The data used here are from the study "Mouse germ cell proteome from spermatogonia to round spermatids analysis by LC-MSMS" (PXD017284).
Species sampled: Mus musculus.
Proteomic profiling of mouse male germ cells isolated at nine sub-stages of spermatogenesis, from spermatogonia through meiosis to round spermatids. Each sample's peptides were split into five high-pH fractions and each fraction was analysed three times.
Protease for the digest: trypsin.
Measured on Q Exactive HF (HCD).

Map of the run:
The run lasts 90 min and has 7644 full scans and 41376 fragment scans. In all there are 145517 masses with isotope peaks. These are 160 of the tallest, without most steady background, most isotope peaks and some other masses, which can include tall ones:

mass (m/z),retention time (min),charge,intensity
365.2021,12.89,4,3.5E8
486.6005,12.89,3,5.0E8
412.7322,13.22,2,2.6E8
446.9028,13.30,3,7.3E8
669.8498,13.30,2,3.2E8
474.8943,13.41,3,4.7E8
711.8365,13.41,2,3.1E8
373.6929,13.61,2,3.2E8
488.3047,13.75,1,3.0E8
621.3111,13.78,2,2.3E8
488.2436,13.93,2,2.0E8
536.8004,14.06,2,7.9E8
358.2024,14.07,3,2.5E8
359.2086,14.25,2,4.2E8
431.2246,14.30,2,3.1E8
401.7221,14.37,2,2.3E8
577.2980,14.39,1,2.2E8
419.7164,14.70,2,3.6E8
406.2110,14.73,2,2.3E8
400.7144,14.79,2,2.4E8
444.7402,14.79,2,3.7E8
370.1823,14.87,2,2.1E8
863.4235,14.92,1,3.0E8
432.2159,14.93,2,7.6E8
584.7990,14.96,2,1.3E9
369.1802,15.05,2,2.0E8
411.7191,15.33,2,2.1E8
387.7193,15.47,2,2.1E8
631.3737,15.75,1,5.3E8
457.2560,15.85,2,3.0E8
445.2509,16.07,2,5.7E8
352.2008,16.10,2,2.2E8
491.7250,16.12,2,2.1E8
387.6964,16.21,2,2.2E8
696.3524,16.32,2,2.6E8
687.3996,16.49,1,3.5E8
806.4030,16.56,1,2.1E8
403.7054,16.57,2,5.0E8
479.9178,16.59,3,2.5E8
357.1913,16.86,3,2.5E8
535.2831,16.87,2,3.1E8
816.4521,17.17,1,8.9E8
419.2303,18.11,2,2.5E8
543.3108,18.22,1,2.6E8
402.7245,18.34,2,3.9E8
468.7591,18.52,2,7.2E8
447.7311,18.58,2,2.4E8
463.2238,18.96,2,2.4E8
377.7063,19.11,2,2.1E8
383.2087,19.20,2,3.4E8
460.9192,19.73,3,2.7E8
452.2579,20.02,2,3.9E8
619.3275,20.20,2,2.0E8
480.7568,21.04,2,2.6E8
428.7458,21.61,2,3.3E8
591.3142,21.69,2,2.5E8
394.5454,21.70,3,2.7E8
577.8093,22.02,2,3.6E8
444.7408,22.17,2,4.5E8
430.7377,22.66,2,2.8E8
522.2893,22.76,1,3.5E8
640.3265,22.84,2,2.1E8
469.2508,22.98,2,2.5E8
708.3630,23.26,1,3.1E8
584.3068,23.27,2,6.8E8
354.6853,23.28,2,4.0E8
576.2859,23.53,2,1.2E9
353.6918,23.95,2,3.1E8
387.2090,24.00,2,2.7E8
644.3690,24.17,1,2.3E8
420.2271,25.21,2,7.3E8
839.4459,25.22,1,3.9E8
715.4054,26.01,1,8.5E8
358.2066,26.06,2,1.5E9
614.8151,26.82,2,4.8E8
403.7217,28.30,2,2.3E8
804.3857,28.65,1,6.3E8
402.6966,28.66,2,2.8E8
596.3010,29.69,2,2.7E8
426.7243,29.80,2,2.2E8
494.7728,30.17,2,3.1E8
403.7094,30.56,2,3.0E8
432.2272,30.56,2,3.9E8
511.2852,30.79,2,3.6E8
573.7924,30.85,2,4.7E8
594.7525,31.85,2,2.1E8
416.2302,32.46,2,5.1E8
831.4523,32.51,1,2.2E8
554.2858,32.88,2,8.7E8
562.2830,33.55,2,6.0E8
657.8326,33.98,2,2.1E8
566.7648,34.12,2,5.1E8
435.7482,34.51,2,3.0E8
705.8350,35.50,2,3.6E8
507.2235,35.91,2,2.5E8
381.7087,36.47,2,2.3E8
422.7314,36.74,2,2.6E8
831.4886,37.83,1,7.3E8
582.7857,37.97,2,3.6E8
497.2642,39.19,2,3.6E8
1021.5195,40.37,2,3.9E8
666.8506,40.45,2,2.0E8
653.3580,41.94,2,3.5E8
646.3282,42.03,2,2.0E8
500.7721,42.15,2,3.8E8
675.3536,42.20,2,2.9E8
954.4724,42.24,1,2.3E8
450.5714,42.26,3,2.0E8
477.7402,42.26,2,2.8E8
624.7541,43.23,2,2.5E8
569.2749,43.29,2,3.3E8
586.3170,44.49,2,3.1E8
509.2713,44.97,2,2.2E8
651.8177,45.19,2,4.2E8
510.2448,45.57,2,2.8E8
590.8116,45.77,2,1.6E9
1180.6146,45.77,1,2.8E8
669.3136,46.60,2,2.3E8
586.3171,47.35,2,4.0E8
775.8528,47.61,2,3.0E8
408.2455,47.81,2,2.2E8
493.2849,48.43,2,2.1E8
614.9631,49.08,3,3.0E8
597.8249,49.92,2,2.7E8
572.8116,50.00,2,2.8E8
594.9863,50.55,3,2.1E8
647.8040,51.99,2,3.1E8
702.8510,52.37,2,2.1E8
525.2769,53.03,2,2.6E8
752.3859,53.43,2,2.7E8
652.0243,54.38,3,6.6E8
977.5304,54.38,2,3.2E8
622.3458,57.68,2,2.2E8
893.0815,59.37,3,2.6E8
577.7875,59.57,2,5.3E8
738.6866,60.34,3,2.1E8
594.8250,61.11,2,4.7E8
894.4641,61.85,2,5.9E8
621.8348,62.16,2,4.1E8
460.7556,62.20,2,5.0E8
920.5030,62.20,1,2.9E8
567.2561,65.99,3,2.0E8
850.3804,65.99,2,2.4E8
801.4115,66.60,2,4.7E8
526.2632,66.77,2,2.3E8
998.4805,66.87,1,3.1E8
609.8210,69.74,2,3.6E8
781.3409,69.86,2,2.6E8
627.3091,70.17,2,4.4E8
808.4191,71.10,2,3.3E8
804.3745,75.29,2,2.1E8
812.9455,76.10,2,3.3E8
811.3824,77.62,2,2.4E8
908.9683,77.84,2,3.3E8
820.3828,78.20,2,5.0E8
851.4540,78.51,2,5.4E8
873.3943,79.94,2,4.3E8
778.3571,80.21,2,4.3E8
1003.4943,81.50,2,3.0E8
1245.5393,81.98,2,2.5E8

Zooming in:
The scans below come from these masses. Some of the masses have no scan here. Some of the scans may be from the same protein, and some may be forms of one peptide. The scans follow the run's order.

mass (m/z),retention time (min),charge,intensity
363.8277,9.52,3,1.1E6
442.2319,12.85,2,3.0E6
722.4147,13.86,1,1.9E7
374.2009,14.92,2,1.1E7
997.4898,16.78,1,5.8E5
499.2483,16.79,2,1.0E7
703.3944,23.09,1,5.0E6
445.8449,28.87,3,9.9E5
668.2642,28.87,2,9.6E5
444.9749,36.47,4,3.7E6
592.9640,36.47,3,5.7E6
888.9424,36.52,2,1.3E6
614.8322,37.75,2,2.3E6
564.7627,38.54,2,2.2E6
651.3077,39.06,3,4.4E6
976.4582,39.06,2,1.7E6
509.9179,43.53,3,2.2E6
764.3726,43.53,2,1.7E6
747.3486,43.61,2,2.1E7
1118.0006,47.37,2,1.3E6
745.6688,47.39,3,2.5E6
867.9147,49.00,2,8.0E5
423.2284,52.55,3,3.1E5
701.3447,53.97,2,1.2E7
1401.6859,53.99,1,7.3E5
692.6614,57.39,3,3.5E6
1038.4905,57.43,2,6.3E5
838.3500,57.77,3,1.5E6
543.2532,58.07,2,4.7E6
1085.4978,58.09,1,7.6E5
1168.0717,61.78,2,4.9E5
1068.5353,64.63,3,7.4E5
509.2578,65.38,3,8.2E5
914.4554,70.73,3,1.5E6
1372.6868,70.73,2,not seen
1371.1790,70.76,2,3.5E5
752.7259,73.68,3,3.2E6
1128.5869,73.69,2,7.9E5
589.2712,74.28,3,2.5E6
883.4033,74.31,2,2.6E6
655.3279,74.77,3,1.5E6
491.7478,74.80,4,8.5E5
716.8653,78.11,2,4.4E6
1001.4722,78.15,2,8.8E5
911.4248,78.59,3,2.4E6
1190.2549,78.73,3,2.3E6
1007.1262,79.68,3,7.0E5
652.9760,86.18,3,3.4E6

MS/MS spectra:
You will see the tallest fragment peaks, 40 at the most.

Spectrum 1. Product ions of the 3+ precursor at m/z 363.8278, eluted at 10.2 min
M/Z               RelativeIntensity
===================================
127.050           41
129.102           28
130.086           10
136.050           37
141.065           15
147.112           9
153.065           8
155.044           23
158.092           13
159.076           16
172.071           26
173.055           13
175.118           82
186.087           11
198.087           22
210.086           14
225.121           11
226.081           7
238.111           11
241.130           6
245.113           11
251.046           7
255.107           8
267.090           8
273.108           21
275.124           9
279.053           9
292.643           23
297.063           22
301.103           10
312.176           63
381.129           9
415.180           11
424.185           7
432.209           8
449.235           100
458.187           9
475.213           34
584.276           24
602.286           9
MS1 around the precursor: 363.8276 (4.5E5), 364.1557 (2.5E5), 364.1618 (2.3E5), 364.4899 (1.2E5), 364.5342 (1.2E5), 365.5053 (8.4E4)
Annotated peaks: 175.118 y1 +R, 312.176 y2 +H, 449.235 y3 +H, 225.121 y3(2+), 424.185 y7(2+), 172.071 b2 +GN, 458.187 b9(2+), 158.092 y1-17, 432.209 y3-17, 155.044 b2-17, 226.081 b3-17, 186.087 int(NA), 275.124 int(HH)
Hits:
  GNAGGM[Oxidation]HHHR: good

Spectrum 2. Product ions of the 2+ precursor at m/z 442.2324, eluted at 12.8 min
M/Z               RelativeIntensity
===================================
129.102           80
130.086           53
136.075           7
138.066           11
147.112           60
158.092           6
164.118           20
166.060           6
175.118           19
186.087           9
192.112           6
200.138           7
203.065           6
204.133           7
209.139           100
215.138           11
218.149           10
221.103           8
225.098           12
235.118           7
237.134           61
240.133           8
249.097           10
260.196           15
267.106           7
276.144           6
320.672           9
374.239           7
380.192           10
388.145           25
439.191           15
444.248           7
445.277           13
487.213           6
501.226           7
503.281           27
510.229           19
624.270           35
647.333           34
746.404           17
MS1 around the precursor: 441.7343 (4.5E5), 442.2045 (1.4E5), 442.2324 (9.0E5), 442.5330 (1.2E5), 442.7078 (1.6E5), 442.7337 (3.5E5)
Annotated peaks: 147.112 y1 +K, 260.196 y2 +I, 374.239 y3 +N, 445.277 y4 +A, 647.333 y6 +SD, 746.404 y7 +V, 237.134 b2 +HV, 439.191 b4 +SD, 510.229 b5 +A, 624.270 b6 +N, 129.102 y1-18, 130.086 y1-17, 209.139 a2, 158.092 int(AN-28), 186.087 int(AN), 203.065 int(SD), 388.145 int(SDAN)
Hits:
  HVSDANIK: firm

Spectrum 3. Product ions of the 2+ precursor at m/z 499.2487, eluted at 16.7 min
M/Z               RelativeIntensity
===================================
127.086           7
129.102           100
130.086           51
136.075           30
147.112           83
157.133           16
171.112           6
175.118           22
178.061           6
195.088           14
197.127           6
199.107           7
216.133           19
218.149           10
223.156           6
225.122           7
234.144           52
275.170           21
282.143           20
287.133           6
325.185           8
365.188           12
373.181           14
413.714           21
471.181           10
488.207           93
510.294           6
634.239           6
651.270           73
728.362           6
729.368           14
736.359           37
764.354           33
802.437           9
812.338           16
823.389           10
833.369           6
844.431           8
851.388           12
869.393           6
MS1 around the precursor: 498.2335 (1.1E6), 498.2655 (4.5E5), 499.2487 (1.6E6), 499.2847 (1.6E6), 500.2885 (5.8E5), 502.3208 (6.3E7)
Annotated peaks: 147.112 y1 +K, 234.144 y2 +S, 510.294 y4 +YL, 373.181 b3 +RTD, 488.207 b4 +D, 651.270 b5 +Y, 764.354 b6 +L, 851.388 b7 +S, 129.102 y1-18, 130.086 y1-17, 216.133 y2-18, 471.181 b4-17, 634.239 b5-17, 833.369 b7-18, 736.359 a6, 823.389 a7, 136.075 imm Y
Hits:
  RTDDYLSK: firm

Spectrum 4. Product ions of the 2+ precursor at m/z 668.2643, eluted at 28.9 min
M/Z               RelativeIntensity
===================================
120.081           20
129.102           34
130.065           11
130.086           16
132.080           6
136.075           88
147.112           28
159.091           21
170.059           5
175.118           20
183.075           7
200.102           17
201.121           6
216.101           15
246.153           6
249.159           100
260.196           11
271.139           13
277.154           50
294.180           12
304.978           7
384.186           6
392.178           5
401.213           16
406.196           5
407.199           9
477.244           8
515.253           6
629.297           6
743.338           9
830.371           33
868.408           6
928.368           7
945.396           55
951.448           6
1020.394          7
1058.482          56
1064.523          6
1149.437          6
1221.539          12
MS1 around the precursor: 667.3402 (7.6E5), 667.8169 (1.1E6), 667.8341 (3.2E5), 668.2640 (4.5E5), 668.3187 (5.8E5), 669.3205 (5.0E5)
Annotated peaks: 147.112 y1 +K, 477.244 y4 +C[Carbamidomethyl]AV, 1020.394 y8, 1149.437 y9 +E, 129.102 y1-18, 130.086 y1-17, 159.091 imm W
Hits:
  WEC[Carbamidomethyl]DMHC[Carbamidomethyl]AVK: good

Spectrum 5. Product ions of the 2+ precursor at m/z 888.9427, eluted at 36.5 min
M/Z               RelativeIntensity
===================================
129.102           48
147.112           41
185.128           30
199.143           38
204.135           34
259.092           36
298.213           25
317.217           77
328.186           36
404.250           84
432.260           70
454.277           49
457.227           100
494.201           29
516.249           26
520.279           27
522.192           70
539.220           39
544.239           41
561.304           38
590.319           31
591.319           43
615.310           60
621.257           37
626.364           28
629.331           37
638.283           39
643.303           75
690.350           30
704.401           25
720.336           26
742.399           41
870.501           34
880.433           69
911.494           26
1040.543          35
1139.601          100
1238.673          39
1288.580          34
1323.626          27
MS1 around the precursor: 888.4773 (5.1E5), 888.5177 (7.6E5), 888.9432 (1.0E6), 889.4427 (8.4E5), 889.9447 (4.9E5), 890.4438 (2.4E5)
Annotated peaks: 147.112 y1 +K, 204.135 y2 +G, 317.217 y3 +I, 454.277 y4 +H, 626.364 y6 +AT, 911.494 y9 +AVD, 1040.543 y10 +E, 1139.601 y11 +V, 1238.673 y12 +V, 539.220 b5, 638.283 b6 +V, 1323.626 b13, 129.102 y1-18, 561.304 y11-18(2+), 522.192 b5-17, 621.257 b6-17, 720.336 b7-17, 880.433 precursor-17(2+), 199.143 int(VV), 328.186 int(VVE)
Hits:
  QDGTHVVEAVDATHIGK: firm

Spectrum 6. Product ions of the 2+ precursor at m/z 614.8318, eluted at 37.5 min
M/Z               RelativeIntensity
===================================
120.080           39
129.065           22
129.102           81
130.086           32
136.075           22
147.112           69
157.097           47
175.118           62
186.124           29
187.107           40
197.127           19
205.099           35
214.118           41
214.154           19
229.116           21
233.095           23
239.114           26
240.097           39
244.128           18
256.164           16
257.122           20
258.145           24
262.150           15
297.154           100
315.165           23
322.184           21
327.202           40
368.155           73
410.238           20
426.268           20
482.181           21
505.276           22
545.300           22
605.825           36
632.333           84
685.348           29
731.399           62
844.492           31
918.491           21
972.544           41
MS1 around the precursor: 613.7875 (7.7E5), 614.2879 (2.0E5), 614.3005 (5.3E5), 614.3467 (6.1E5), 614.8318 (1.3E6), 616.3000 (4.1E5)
Annotated peaks: 175.118 y1 +R, 545.300 y5, 632.333 y6 +S, 731.399 y7 +V, 844.492 y8 +L, 972.544 y9 +Q, 257.122 b2 +QQ, 239.114 b2-18, 240.097 b2-17, 368.155 b3-17, 605.825 precursor-18(2+), 244.128 int(VSG), 258.145 int(SGL)
Hits:
  QQQLVSGLAER: firm

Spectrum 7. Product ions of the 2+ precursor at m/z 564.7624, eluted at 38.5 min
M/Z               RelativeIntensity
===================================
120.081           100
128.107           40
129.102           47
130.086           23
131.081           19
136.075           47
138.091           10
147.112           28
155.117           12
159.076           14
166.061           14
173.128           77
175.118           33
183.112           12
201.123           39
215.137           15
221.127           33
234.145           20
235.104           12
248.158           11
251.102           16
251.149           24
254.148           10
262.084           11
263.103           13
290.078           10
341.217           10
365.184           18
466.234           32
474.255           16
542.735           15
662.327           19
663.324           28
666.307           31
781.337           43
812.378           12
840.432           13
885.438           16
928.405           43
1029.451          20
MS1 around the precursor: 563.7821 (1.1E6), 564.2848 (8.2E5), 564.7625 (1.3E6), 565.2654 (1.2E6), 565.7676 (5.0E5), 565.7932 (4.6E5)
Annotated peaks: 147.112 y1 +K, 234.145 y2 +S, 365.184 y3 +M, 466.234 y4 +T, 666.307 y6 +AE, 781.337 y7 +D, 928.405 y8 +F, 1029.451 y9 +T, 201.123 b2 +VT, 129.102 y1-18, 130.086 y1-17, 183.112 b2-18, 173.128 a2, 263.103 int(FD), 120.081 imm F
Hits:
  VTFDAETMSK: firm

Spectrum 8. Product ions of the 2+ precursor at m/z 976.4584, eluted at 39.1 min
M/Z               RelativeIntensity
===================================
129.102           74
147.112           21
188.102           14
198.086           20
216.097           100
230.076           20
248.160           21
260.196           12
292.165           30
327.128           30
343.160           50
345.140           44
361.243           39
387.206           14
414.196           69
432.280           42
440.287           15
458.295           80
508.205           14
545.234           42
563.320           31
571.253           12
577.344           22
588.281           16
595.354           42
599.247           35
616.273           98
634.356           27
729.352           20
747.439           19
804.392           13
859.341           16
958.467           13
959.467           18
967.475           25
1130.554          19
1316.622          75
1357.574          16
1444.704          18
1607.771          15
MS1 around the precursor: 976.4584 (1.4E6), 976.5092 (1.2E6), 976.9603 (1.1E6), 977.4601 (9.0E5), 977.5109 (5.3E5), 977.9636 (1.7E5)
Annotated peaks: 147.112 y1 +K, 260.196 y2 +I, 361.243 y3 +T, 458.295 y4 +P, 595.354 y5 +H, 1130.554 y9, 1316.622 y11 +GE, 1444.704 y12 +K, 1607.771 y13 +Y, 804.392 y13(2+), 216.097 b2 +NT, 345.140 b3 +E, 508.205 b4 +Y, 1357.574 b11, 129.102 y1-18, 440.287 y4-18, 577.344 y5-18, 198.086 b2-18, 327.128 b3-18, 188.102 a2, 292.165 int(YK)
Hits:
  NTEYKGEYWADHPTIK: firm

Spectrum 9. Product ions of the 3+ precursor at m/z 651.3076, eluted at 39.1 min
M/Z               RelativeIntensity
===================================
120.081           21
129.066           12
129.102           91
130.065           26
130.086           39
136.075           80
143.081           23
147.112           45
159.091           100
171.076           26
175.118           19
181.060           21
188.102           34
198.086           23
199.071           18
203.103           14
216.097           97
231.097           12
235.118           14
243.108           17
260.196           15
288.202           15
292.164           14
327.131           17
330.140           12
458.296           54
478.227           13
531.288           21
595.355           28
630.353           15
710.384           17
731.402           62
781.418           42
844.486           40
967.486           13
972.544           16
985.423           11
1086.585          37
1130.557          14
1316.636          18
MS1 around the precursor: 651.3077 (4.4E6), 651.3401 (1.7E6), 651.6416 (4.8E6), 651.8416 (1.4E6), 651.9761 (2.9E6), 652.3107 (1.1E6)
Same neutral mass as scan 8, in a different charge state and at about the same time. The peaks in common include that scan's b2, y1, y2, y4, y5 and y9.
Annotated peaks: 147.112 y1 +K, 260.196 y2 +I, 458.296 y4 +PT, 595.355 y5 +H, 710.384 y6 +D, 781.418 y7 +A, 1130.557 y9 +YW, 216.097 b2 +NT, 985.423 b8, 129.102 y1-18, 130.086 y1-17, 198.086 b2-18, 199.071 b2-17, 327.131 b3-18, 188.102 a2, 203.103 int(TE-28), 231.097 int(TE), 235.118 int(HP), 292.164 int(YK), 478.227 int(EYKG), 136.075 imm Y, 159.091 imm W
Hits:
  NTEYKGEYWADHPTIK: firm
Likely also present: SQNQLTVNELR [z=2] - 175.118 y1, 288.202 y2, 330.140 b3, 531.288 y4, 630.353 y5, 731.402 y6, 844.486 y7, 972.544 y8, 1086.585 y9

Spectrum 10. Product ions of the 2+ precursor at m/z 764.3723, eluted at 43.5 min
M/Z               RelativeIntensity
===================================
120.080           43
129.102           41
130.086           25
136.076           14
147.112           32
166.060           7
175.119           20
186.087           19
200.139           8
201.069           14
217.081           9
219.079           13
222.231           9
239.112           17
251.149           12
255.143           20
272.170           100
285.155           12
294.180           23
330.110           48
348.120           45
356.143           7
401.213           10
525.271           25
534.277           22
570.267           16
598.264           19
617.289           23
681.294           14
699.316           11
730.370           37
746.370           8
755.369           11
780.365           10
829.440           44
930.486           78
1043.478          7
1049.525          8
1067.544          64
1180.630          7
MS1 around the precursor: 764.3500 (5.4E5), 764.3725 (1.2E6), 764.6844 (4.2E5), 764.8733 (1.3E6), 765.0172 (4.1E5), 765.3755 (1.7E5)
Annotated peaks: 175.119 y1 +R, 272.170 y2 +P, 401.213 y3 +E, 617.289 y5 +SE, 730.370 y6 +L, 829.440 y7 +V, 930.486 y8 +T, 1067.544 y9 +H, 534.277 y9(2+), 1180.630 y10 +I, 219.079 b2 +MS, 348.120 b3 +E, 598.264 b5 +IH, 699.316 b6 +T, 255.143 y2-17, 1049.525 y9-18, 525.271 y9-18(2+), 201.069 b2-18, 330.110 b3-18, 681.294 b6-18, 780.365 b7-18, 570.267 a5, 755.369 precursor-18(2+), 217.081 int(SE), 239.112 int(HT), 251.149 int(IH), 356.143 int(EEP)
Hits:
  MSEIHTVLSEEPR: firm

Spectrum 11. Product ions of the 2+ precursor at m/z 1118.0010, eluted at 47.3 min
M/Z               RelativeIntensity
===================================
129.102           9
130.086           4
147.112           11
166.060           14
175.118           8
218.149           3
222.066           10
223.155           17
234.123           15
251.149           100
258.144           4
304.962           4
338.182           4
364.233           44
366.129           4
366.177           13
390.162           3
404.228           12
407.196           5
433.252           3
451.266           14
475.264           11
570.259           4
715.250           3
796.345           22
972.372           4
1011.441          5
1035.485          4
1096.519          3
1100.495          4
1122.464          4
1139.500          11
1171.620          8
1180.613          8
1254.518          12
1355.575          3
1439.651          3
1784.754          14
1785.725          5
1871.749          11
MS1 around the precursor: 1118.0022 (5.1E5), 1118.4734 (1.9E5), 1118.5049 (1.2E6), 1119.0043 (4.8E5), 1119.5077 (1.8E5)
Annotated peaks: 147.112 y1 +K, 407.196 y3 +ME, 570.259 y4 +Y, 796.345 y6 +PE, 1011.441 y8 +NT, 1139.500 y9 +Q, 1254.518 y10 +N[Deamidated], 1355.575 y11 +T, 1784.754 y15, 1871.749 y16 +S, 251.149 b2 +LH, 364.233 b3 +I, 451.266 b4 +S, 1096.519 b10, 1439.651 b13 +QNT, 129.102 y1-18, 130.086 y1-17, 258.144 y2-18, 390.162 y3-17, 1122.464 y9-17, 433.252 b4-18, 223.155 a2, 338.182 int(HIS)
Hits:
  LHISPSNMTN[Deamidated]QNTPEYMEK: firm

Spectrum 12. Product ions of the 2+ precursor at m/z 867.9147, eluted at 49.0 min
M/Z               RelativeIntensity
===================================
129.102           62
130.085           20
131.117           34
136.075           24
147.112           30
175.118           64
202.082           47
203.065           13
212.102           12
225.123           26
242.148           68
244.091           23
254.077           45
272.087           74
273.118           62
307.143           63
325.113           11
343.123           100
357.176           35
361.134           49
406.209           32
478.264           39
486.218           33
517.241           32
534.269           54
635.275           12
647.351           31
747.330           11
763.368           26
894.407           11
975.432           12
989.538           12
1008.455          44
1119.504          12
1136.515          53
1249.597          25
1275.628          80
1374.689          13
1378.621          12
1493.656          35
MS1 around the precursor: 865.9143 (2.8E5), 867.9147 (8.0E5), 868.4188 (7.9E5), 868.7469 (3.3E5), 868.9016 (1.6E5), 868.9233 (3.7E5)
Annotated peaks: 147.112 y1 +K, 307.143 y2 +C[Carbamidomethyl], 406.209 y3 +V, 534.269 y4 +Q, 647.351 y5 +I, 989.538 y8 +TQL, 1275.628 y11 +GND, 1374.689 y12 +V, 203.065 b2 +DS, 361.134 b4 +SA, 129.102 y1-18, 130.085 y1-17, 517.241 y4-17, 272.087 b3-18, 343.123 b4-18, 242.148 int(QL)
Hits:
  DSSAVGNDTQLIQVC[Carbamidomethyl]K: firm

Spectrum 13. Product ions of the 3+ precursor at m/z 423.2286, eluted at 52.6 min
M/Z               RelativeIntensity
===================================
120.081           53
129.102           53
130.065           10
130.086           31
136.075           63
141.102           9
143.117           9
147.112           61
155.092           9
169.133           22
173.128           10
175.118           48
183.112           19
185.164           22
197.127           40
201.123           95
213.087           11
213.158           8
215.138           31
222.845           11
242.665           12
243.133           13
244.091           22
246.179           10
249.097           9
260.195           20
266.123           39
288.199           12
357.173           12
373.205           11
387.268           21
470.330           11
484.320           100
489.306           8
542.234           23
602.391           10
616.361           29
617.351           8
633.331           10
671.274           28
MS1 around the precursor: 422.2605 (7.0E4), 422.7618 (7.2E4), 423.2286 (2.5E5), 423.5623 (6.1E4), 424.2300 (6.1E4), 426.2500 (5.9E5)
Annotated peaks: 175.118 y1 +R, 288.199 y2 +L, 387.268 y3 +V, 484.320 y4 +P, 242.665 y4(2+), 266.123 b2 +HQ, 542.234 b4 +FE, 671.274 b5 +E, 249.097 b2-17, 120.081 imm F
Hits:
  HQFEELPVLR: firm

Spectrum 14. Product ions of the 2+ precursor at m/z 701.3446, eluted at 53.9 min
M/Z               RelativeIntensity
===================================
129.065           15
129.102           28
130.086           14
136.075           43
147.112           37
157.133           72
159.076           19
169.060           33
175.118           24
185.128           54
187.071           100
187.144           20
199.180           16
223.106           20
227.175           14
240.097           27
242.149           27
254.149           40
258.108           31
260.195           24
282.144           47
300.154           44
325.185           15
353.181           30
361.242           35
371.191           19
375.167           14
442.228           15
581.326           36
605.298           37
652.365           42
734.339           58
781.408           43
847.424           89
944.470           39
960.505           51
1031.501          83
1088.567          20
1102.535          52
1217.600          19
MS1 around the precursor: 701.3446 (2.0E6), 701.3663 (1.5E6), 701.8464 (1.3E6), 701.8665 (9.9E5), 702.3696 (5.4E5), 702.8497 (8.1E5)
Annotated peaks: 147.112 y1 +K, 260.195 y2 +L, 361.242 y3 +T, 581.326 y5 +GY, 652.365 y6 +A, 781.408 y7 +E, 944.470 y8 +Y, 1031.501 y9 +S, 1102.535 y10 +A, 187.071 b2 +EG, 300.154 b3 +L, 371.191 b4 +A, 129.102 y1-18, 130.086 y1-17, 169.060 b2-18, 282.144 b3-18, 353.181 b4-18, 159.076 a2, 129.065 int(AG), 240.097 int(EAG-18), 242.149 int(GLA), 258.108 int(EAG), 136.075 imm Y
Hits:
  EGLASYEAGYTLK: firm
Likely also present: ALEQLLENNTTR [z=2] - 175.118 y1, 185.128 b2, 442.228 b4, 605.298 y5, 734.339 y6, 847.424 y7, 960.505 y8, 1088.567 y9, 1217.600 y10

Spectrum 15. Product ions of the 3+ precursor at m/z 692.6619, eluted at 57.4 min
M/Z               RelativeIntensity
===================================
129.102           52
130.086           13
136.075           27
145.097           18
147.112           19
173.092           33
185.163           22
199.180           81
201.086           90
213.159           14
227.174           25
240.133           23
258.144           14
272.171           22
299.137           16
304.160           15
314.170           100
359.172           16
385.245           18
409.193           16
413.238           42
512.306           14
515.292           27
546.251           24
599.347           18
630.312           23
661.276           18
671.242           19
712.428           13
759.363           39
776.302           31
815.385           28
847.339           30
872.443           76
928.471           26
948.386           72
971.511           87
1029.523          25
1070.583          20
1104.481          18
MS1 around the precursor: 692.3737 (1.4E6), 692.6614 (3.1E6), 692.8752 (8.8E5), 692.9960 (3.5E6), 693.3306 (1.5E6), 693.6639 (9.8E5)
Annotated peaks: 147.112 y1 +K, 409.193 y3 +MM, 546.251 y4 +H, 661.276 y5 +D, 776.302 y6 +D, 847.339 y7 +A, 948.386 y8 +T, 1104.481 y10 +GV, 227.174 b2 +II, 712.428 b6, 1029.523 b9 +MEG, 129.102 y1-18, 130.086 y1-17, 199.180 a2, 240.133 int(GVT-18), 258.144 int(GVT)
Hits:
  IIEKDIMEGVTADDHMMK: firm
Likely also present: AELVVIEDAATPR [z=2] - 201.086 b2, 272.171 y2, 314.170 b3, 413.238 b4, 512.306 b5, 515.292 y5, 759.363 y7, 872.443 y8, 971.511 y9, 1070.583 y10

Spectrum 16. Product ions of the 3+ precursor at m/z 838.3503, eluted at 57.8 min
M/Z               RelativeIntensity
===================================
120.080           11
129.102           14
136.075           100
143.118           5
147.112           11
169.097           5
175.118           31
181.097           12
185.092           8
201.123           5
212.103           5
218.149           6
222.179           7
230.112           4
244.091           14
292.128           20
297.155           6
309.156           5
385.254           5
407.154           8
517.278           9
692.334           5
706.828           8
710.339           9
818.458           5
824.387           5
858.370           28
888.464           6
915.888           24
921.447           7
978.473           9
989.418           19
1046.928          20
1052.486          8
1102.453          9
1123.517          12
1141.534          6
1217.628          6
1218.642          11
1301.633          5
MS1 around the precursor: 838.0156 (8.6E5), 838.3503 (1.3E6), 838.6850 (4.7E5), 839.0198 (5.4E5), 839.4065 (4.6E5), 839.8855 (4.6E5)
Annotated peaks: 175.118 y1 +R, 517.278 y5, 824.387 y8 +GSY, 921.447 y9 +P, 978.473 y10 +G, 1141.534 y11 +Y, 706.828 y13(2+) +RD, 858.370 y16(2+) +GMD, 915.888 y17(2+) +N[Deamidated], 989.418 y18(2+) +F, 1046.928 y19(2+) +D, 292.128 b3 +GAY, 1123.517 y11-18, 1102.453 y20-17(2+), 212.103 int(GPG), 244.091 int(QD), 407.154 int(YQD), 120.080 imm F, 136.075 imm Y
Hits:
  GAYQDFN[Deamidated]GMDRDYGPGSYGGLDR as its M+1 isotope: good

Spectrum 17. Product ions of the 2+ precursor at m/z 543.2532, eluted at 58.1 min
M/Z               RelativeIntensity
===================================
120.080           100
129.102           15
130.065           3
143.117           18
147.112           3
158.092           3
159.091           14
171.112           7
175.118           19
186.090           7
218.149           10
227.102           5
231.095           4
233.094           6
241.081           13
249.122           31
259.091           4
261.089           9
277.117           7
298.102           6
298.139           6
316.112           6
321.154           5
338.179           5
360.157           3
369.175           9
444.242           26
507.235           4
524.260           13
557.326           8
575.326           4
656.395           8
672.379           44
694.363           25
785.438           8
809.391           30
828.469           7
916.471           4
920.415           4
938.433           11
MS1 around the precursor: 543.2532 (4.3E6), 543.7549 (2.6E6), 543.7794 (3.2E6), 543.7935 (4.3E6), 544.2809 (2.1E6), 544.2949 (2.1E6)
Annotated peaks: 175.118 y1 +R, 338.179 y2 +Y, 524.260 y3 +W, 694.363 y5 +GI, 809.391 y6 +D, 938.433 y7 +E, 277.117 b2 +FE, 158.092 y1-17, 321.154 y2-17, 507.235 y3-17, 920.415 y7-18, 249.122 a2, 143.117 int(GI-28), 171.112 int(GI), 120.080 imm F, 159.091 imm W
Hits:
  FEDGIWYR: firm
Likely also present: EEGVPTLWR [z=2] - 259.091 b2, 316.112 b3, 575.326 y4, 672.379 y5, 828.469 y7

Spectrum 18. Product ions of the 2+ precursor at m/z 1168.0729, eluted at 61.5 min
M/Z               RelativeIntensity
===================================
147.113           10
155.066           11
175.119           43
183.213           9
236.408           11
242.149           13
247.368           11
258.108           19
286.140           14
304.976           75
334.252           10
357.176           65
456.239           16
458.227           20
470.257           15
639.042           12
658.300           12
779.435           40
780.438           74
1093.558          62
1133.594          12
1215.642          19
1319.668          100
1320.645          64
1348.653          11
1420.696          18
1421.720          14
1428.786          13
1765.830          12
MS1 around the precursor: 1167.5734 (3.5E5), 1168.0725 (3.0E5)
Annotated peaks: 175.119 y1 +R, 458.227 y4 +APD, 1093.558 y10, 1319.668 y12 +PE, 1420.696 y13 +T, 1765.830 y16 +TDE, 286.140 b3 +VDA, 357.176 b4 +A, 456.239 b5 +V, 1320.645 b13-18, 242.149 int(LQ), 258.108 int(DAA)
Hits:
  VDAAVLTDETPEPPLQAEAPDR as its M+1 isotope: good

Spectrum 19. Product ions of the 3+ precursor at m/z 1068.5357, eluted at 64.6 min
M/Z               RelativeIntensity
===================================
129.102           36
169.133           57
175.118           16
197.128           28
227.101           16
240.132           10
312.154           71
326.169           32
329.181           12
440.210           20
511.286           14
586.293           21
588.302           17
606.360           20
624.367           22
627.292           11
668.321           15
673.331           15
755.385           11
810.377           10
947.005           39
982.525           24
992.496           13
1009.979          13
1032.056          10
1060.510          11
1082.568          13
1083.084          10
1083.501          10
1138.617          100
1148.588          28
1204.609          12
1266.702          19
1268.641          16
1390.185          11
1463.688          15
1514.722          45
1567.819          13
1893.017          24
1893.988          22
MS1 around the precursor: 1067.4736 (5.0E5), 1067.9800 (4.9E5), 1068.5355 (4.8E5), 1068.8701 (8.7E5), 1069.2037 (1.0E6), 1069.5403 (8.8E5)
Annotated peaks: 175.118 y1 +R, 586.293 y6, 1138.617 y12, 1266.702 y13 +K, 1567.819 y16 +TAE, 1893.017 y19 +PEV, 947.005 y19(2+), 982.525 y20(2+) +A, 1032.056 y21(2+) +V, 1082.568 y22(2+) +T, 1204.609 y24(2+) +ED, 1268.641 y26(2+) +GA, 1390.185 y28(2+) +DQ, 992.496 y30(3+) +PV, 326.169 b3 +LDP, 668.321 b6 +VDQ, 169.133 int(PV-28), 197.128 int(PV), 227.101 int(PE), 312.154 int(DPV), 329.181 int(AEK), 440.210 int(PVDQ), 627.292 int(PEVTAE)
Hits:
  LDPVDQGAEDTVAPEVTAEKPTGALLGPGAER: good

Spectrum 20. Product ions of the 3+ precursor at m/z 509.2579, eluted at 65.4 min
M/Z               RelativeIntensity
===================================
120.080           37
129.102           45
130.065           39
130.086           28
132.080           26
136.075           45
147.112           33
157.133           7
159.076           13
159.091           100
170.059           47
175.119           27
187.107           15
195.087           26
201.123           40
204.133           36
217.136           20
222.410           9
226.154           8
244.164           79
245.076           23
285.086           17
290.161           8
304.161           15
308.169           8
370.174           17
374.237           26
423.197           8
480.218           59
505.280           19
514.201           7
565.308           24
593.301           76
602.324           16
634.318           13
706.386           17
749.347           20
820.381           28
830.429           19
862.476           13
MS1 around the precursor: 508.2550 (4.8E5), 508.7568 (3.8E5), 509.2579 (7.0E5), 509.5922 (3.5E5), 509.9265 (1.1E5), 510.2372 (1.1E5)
Annotated peaks: 147.112 y1 +K, 204.133 y2 +G, 374.237 y4 +GL, 505.280 y5 +M, 634.318 y6 +E, 749.347 y7 +D, 820.381 y8 +A, 195.087 b2 +HG, 308.169 b3 +L, 423.197 b4 +N[Deamidated], 480.218 b5 +G, 593.301 b6 +I, 706.386 b7 +L, 129.102 y1-18, 130.086 y1-17, 187.107 y2-17, 290.161 b3-18, 565.308 a6
Hits:
  HGLN[Deamidated]GILADEMGLGK: firm

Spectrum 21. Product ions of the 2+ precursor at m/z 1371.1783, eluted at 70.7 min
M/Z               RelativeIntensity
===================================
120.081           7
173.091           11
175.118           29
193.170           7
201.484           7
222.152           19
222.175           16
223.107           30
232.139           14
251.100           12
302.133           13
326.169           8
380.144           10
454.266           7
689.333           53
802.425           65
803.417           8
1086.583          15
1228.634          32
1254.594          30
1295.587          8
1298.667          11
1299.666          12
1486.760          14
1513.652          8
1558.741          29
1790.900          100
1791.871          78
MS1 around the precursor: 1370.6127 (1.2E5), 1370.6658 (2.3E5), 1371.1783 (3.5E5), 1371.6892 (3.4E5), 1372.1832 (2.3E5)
Annotated peaks: 175.118 y1 +R, 232.139 y2 +G, 689.333 y6, 802.425 y7 +L, 1228.634 y11, 1558.741 y14 +SEN, 173.091 b2 +TA, 302.133 b3 +E, 326.169 int(PLD), 454.266 int(PLDK)
Hits:
  TAELPLDKESVSENPTLDLPC[Carbamidomethyl]SIGR: good

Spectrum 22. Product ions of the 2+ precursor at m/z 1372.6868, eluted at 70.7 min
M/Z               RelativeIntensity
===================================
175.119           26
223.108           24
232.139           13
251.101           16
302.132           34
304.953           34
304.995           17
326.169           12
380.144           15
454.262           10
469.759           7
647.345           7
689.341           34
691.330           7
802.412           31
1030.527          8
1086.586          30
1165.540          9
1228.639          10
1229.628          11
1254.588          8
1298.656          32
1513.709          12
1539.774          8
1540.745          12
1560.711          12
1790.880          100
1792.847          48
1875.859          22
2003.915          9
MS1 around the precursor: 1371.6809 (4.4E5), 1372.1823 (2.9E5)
Annotated peaks: 175.119 y1 +R, 232.139 y2 +G, 689.341 y6, 802.412 y7 +L, 1030.527 y9 +LD, 1228.639 y11 +PT, 302.132 b3 +TAE, 1513.709 b14, 1540.745 y14-18, 691.330 b13-18(2+), 326.169 int(PLD), 454.262 int(PLDK)
Hits:
  TAELPLDKESVSENPTLDLPC[Carbamidomethyl]SIGR as its M+3 isotope: good

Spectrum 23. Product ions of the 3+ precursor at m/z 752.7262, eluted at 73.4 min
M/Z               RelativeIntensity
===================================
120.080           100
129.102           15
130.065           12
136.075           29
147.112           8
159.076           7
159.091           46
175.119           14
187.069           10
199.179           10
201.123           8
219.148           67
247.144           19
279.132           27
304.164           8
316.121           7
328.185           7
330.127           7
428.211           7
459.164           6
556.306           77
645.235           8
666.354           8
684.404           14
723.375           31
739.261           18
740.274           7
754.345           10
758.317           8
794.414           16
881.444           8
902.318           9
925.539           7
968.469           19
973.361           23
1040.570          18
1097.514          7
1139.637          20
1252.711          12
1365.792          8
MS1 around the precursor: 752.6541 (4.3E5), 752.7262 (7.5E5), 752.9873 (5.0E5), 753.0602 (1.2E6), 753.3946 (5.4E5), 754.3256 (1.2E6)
Annotated peaks: 147.112 y1 +K, 556.306 y5, 684.404 y6 +K, 925.539 y8 +LQ, 1040.570 y9 +D, 1139.637 y10 +V, 1252.711 y11 +I, 1365.792 y12 +L, 247.144 b2 +VF, 304.164 b3 +G, 129.102 y1-18, 219.148 a2, 159.076 int(GE-28), 187.069 int(GE), 328.185 int(DVL), 330.127 int(DDV), 120.080 imm F
Hits:
  VFGEEDDVLIVDLQKPPTNK: firm

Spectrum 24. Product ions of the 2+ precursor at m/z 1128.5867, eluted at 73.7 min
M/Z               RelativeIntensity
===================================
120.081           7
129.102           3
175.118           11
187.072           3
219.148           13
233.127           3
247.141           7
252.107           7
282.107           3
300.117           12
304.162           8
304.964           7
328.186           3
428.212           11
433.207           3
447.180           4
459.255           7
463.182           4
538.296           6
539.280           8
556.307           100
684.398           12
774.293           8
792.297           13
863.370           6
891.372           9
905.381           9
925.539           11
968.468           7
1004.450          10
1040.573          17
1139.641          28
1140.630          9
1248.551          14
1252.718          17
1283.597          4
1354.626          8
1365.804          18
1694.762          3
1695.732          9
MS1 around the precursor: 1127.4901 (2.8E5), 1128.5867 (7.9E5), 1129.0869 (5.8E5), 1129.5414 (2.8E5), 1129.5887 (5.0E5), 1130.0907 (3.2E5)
Same neutral mass as scan 23, in a different charge state and at about the same time. The peaks in common include scan 23's b3, y5, y6, y8, y9, y10, y11 and y12.
Annotated peaks: 459.255 y4, 556.307 y5 +P, 684.398 y6 +K, 925.539 y8 +LQ, 1040.573 y9 +D, 1139.641 y10 +V, 1252.718 y11 +I, 1365.804 y12 +L, 247.141 b2 +VF, 304.162 b3 +G, 433.207 b4 +E, 792.297 b7 +EDD, 891.372 b8 +V, 1004.450 b9 +L, 129.102 y1-18, 538.296 y5-18, 539.280 y5-17, 774.293 b7-18, 219.148 a2, 863.370 a8, 187.072 int(GE), 328.186 int(DVL), 463.182 int(FGEE), 120.081 imm F
Hits:
  VFGEEDDVLIVDLQKPPTNK: firm

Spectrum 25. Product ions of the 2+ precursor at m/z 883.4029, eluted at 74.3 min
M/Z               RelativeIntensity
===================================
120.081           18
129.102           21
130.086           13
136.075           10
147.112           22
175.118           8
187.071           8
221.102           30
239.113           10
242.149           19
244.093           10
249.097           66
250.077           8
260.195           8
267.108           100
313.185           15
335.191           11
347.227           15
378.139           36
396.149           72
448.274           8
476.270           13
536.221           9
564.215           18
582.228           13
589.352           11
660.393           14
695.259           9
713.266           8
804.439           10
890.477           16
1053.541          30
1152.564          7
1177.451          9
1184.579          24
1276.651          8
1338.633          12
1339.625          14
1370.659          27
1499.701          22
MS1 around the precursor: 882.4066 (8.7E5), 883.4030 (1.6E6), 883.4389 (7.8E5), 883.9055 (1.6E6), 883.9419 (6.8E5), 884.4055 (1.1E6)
Annotated peaks: 147.112 y1 +K, 260.195 y2 +L, 347.227 y3 +S, 476.270 y4 +E, 589.352 y5 +L, 660.393 y6 +A, 890.477 y8 +TE, 1053.541 y9 +Y, 1184.579 y10 +M, 1370.659 y11 +W, 1499.701 y12 +E, 267.108 b2 +EH, 396.149 b3 +E, 582.228 b4 +W, 713.266 b5 +M, 1177.451 b9, 129.102 y1-18, 130.086 y1-17, 249.097 b2-18, 378.139 b3-18, 564.215 b4-18, 695.259 b5-18, 239.113 a2, 136.075 imm Y
Hits:
  EHEWMYTEALESLK: firm

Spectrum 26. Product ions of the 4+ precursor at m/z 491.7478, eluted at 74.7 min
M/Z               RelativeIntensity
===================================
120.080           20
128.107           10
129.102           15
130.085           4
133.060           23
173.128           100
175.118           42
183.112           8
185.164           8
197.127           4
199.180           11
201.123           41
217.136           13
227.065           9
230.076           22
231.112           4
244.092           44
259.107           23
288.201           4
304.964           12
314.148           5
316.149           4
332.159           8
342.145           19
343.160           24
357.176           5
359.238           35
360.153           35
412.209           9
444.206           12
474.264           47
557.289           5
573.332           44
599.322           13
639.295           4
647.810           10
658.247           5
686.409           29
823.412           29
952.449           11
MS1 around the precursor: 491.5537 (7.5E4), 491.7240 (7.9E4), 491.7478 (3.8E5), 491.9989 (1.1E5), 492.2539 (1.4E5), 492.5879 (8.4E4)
Annotated peaks: 175.118 y1 +R, 599.322 y5, 823.412 y7 +HS, 412.209 y7(2+), 952.449 y8 +E, 647.810 y11(2+) +NDL, 201.123 b2 +TV, 316.149 b3 +D, 444.206 b4 +Q, 557.289 b5 +L, 639.295 y11-17(2+), 183.112 b2-18, 173.128 a2, 343.160 int(VDQ), 357.176 int(DQL)
Hits:
  TVDQLINDLEHSSSIHR: firm

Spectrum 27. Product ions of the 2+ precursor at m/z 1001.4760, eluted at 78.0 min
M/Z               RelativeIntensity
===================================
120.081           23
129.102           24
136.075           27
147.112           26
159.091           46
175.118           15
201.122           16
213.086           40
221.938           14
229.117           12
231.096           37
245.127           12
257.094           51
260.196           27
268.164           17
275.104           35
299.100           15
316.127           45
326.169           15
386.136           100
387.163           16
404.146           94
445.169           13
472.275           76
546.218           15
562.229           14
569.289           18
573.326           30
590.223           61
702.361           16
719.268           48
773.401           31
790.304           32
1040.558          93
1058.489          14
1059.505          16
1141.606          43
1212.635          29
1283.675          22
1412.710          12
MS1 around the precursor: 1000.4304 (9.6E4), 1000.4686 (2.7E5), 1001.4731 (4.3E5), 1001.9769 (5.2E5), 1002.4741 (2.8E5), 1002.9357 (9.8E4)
Annotated peaks: 147.112 y1 +K, 260.196 y2 +I, 472.275 y4 +PD, 573.326 y5 +T, 702.361 y6 +E, 773.401 y7 +A, 1040.558 y10 +PAV, 1141.606 y11 +T, 1212.635 y12 +A, 1283.675 y13 +A, 1412.710 y14 +E, 275.104 b2 +[Acetyl]-MT, 404.146 b3 +E, 590.223 b4 +W, 719.268 b5 +E, 790.304 b6 +A, 129.102 y1-18, 257.094 b2-18, 386.136 b3-18, 562.229 a4, 201.122 int(DI-28), 213.086 int(PD), 229.117 int(DI), 231.096 int(TE), 268.164 int(PAV), 316.127 int(EW), 326.169 int(PDI), 387.163 int(WEA), 445.169 int(EWE), 546.218 int(TEWE), 569.289 int(PAVAET), 159.091 imm W
Hits:
  [Acetyl]-MTEWEAATPAVAETPDIK: firm

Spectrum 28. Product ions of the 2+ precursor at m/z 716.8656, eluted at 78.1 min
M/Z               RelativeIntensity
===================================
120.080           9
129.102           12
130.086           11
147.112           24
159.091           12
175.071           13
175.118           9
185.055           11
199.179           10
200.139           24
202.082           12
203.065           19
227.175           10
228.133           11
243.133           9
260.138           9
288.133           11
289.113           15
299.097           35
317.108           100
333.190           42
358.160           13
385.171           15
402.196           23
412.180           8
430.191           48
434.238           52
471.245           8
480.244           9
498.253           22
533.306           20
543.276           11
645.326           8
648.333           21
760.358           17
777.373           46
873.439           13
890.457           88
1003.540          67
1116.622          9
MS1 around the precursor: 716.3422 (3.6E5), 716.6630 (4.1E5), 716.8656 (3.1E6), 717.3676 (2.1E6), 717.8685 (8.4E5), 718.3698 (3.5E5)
Annotated peaks: 147.112 y1 +K, 333.190 y2 +W, 434.238 y3 +T, 533.306 y4 +V, 648.333 y5 +D, 777.373 y6 +E, 890.457 y7 +L, 1003.540 y8 +L, 1116.622 y9 +L, 203.065 b2 +DS, 317.108 b3 +N, 430.191 b4 +L, 543.276 b5 +L, 129.102 y1-18, 130.086 y1-17, 873.439 y7-17, 185.055 b2-18, 299.097 b3-18, 412.180 b4-18, 175.071 a2, 289.113 a3, 402.196 a4, 199.179 int(LL-28), 200.139 int(NL-28), 202.082 int(SN), 227.175 int(LL), 228.133 int(NL), 243.133 int(LE), 260.138 int(TW-28), 288.133 int(TW), 358.160 int(LED), 471.245 int(LLED), 159.091 imm W
Hits:
  DSNLLLEDVTWK: firm

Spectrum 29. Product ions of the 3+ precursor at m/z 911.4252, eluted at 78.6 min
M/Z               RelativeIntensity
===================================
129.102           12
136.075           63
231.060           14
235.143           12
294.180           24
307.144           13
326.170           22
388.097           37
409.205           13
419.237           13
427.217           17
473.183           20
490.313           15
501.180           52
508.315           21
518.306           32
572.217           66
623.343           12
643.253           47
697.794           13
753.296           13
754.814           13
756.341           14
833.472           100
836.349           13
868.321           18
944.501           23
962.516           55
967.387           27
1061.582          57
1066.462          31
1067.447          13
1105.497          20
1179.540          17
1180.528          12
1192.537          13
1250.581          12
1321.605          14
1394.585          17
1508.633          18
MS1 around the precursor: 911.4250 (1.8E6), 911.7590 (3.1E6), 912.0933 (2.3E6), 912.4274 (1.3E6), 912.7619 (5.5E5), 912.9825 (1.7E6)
Annotated peaks: 294.180 y2 +FK, 508.315 y4 +TI, 623.343 y5 +D, 833.472 y7 +PL, 962.516 y8 +E, 1061.582 y9 +V, 518.306 b5, 1105.497 b10, 1192.537 b11 +S, 1394.585 b13 +SD, 697.794 b13(2+), 1508.633 b14 +N, 754.814 b14(2+), 836.349 b15(2+) +Y, 129.102 y1-18, 944.501 y8-18, 490.313 a5, 326.170 int(VEP), 419.237 int(PLAH), 427.217 int(PLDT), 136.075 imm Y
Hits:
  VPLAHPEDMDSSDNYVEPLDTIFK: good

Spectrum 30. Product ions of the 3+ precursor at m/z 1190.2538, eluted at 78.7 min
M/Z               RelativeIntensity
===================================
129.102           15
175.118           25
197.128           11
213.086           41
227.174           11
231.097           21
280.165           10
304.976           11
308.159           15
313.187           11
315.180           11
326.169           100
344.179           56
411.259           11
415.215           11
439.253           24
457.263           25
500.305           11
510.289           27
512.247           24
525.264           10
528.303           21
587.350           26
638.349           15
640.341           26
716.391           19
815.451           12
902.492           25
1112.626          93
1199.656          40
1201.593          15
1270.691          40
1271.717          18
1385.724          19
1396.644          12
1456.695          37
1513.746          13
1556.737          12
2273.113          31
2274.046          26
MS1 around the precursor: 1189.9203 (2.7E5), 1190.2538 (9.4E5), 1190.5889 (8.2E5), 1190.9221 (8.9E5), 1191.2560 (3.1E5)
Annotated peaks: none
Hits: no confident match

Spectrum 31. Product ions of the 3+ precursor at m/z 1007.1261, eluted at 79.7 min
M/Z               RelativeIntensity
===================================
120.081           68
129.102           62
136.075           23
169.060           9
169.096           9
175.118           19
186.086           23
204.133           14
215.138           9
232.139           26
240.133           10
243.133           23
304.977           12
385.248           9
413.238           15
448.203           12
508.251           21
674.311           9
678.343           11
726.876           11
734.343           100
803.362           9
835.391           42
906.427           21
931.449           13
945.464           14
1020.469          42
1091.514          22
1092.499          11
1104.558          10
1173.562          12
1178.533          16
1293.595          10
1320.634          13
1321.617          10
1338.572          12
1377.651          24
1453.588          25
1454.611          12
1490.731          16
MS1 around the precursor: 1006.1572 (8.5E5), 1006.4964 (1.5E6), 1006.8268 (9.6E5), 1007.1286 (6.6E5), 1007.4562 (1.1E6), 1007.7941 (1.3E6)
Annotated peaks: 175.118 y1 +R, 232.139 y2 +G, 508.251 y4 +FE, 734.343 y6 +PE, 835.391 y7 +T, 906.427 y8 +A, 1020.469 y9 +N, 1091.514 y10 +A, 1178.533 y11 +S, 1338.572 y12 +C[Carbamidomethyl], 1453.588 y13 +D, 243.133 b2 +LE, 931.449 b8, 1173.562 b10 +LE, 1320.634 b11 +F, 215.138 a2, 186.086 int(AN), 674.311 int(PNEGYL), 120.081 imm F, 136.075 imm Y
Hits:
  LEKPNEGYLEFFVDC[Carbamidomethyl]SANATPEFEGR: firm

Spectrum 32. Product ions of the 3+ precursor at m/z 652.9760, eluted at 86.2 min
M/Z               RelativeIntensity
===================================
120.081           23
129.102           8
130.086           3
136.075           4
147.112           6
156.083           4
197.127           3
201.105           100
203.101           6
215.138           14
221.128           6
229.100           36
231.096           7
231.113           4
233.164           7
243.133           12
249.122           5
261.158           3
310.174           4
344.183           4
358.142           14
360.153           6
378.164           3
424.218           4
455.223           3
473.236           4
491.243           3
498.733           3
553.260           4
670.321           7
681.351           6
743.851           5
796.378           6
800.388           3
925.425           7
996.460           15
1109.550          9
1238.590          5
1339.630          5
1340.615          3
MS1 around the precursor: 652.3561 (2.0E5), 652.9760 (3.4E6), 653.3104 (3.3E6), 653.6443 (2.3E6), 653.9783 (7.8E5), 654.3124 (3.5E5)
Annotated peaks: none
Hits: unidentified

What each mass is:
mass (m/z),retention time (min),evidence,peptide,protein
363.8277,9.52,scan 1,GNAGGM[Oxidation]HHHR,Rpl27a
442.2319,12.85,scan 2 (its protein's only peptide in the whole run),HVSDANIK,Tubgcp6 (rests on one peptide)
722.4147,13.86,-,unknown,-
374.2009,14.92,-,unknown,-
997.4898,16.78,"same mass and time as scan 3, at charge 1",RTDDYLSK,Rnf17
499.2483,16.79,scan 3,RTDDYLSK,Rnf17
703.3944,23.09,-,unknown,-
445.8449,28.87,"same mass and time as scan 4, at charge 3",WEC[Carbamidomethyl]DMHC[Carbamidomethyl]AVK,Rnf17
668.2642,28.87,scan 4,WEC[Carbamidomethyl]DMHC[Carbamidomethyl]AVK,Rnf17
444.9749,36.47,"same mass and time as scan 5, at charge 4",QDGTHVVEAVDATHIGK,F13a1
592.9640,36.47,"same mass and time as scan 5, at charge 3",QDGTHVVEAVDATHIGK,F13a1
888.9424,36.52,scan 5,QDGTHVVEAVDATHIGK,F13a1
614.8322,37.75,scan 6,QQQLVSGLAER,Fnbp4
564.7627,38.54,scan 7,VTFDAETMSK,Smg6
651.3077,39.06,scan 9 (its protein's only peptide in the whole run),NTEYKGEYWADHPTIK,Herc4 (rests on one peptide)
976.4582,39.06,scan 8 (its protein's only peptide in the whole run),NTEYKGEYWADHPTIK,Herc4 (rests on one peptide)
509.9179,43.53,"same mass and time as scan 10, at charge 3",MSEIHTVLSEEPR,Arhgap5
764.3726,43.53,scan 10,MSEIHTVLSEEPR,Arhgap5
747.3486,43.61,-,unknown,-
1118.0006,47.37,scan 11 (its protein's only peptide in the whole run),LHISPSNMTN[Deamidated]QNTPEYMEK,Hdac2 (rests on one peptide)
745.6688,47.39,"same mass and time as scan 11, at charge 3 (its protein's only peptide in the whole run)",LHISPSNMTN[Deamidated]QNTPEYMEK,Hdac2 (rests on one peptide)
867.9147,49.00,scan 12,DSSAVGNDTQLIQVC[Carbamidomethyl]K,Smg6
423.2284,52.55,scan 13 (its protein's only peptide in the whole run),HQFEELPVLR,Nsd1 (rests on one peptide)
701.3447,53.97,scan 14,EGLASYEAGYTLK,Rnf17
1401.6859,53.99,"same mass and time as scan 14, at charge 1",EGLASYEAGYTLK,Rnf17
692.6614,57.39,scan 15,IIEKDIMEGVTADDHMMK,Znf326
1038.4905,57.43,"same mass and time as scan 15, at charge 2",IIEKDIMEGVTADDHMMK,Znf326
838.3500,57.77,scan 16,GAYQDFN[Deamidated]GMDRDYGPGSYGGLDR as its M+1 isotope,Znf326
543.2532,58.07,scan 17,FEDGIWYR,Rnf17
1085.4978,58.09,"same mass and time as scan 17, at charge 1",FEDGIWYR,Rnf17
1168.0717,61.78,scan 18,VDAAVLTDETPEPPLQAEAPDR as its M+1 isotope,Rnf17
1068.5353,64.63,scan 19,LDPVDQGAEDTVAPEVTAEKPTGALLGPGAER,Cdyl
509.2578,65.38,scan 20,HGLN[Deamidated]GILADEMGLGK,Smarcad1
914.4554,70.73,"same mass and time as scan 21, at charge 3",TAELPLDKESVSENPTLDLPC[Carbamidomethyl]SIGR,Mtf2
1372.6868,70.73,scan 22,TAELPLDKESVSENPTLDLPC[Carbamidomethyl]SIGR as its M+3 isotope,Mtf2
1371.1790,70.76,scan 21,TAELPLDKESVSENPTLDLPC[Carbamidomethyl]SIGR,Mtf2
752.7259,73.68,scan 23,VFGEEDDVLIVDLQKPPTNK,Rnf17
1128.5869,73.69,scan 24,VFGEEDDVLIVDLQKPPTNK,Rnf17
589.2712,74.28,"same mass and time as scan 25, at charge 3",EHEWMYTEALESLK,Smarcad1
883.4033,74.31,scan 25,EHEWMYTEALESLK,Smarcad1
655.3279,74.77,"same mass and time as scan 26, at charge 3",TVDQLINDLEHSSSIHR,Rnf17
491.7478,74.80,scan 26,TVDQLINDLEHSSSIHR,Rnf17
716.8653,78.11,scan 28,DSNLLLEDVTWK,Pdpr
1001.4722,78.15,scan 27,[Acetyl]-MTEWEAATPAVAETPDIK,Rps5
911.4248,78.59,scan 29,VPLAHPEDMDSSDNYVEPLDTIFK,Arhgap5
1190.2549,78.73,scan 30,unknown,-
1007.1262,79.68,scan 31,LEKPNEGYLEFFVDC[Carbamidomethyl]SANATPEFEGR,Exosc7
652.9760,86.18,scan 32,unknown,-

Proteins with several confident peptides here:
- Scans 3, 4, 14, 17, 18, 23, 24 and 26: 7 peptides of RING finger protein 17 (Rnf17, Q99MV7). These scans cover residues 115-131, 210-217, 342-363, 636-655, 762-769, 883-895 and 986-995 of its 1640 residues.
- Scans 7 and 12: 2 peptides of Telomerase-binding protein EST1A (Smg6, P61406). These scans cover residues 83-98 and 351-360 of its 1418 residues.
- Scans 10 and 29: 2 peptides of Rho GTPase-activating protein 5 (Arhgap5, P97393). These scans cover residues 515-527 and 1077-1100 of its 1503 residues.
- Scans 15 and 16: 2 peptides of DBIRD complex subunit ZNF326 (Znf326, O88291). These scans cover residues 14-36 and 384-401 of its 580 residues.
- Scans 20 and 25: 2 peptides of SWI/SNF-related matrix-associated actin-dependent regulator of chromatin subfamily A containing DEAD/H box 1 (Smarcad1, Q04692). These scans cover residues 273-286 and 509-523 of its 1021 residues.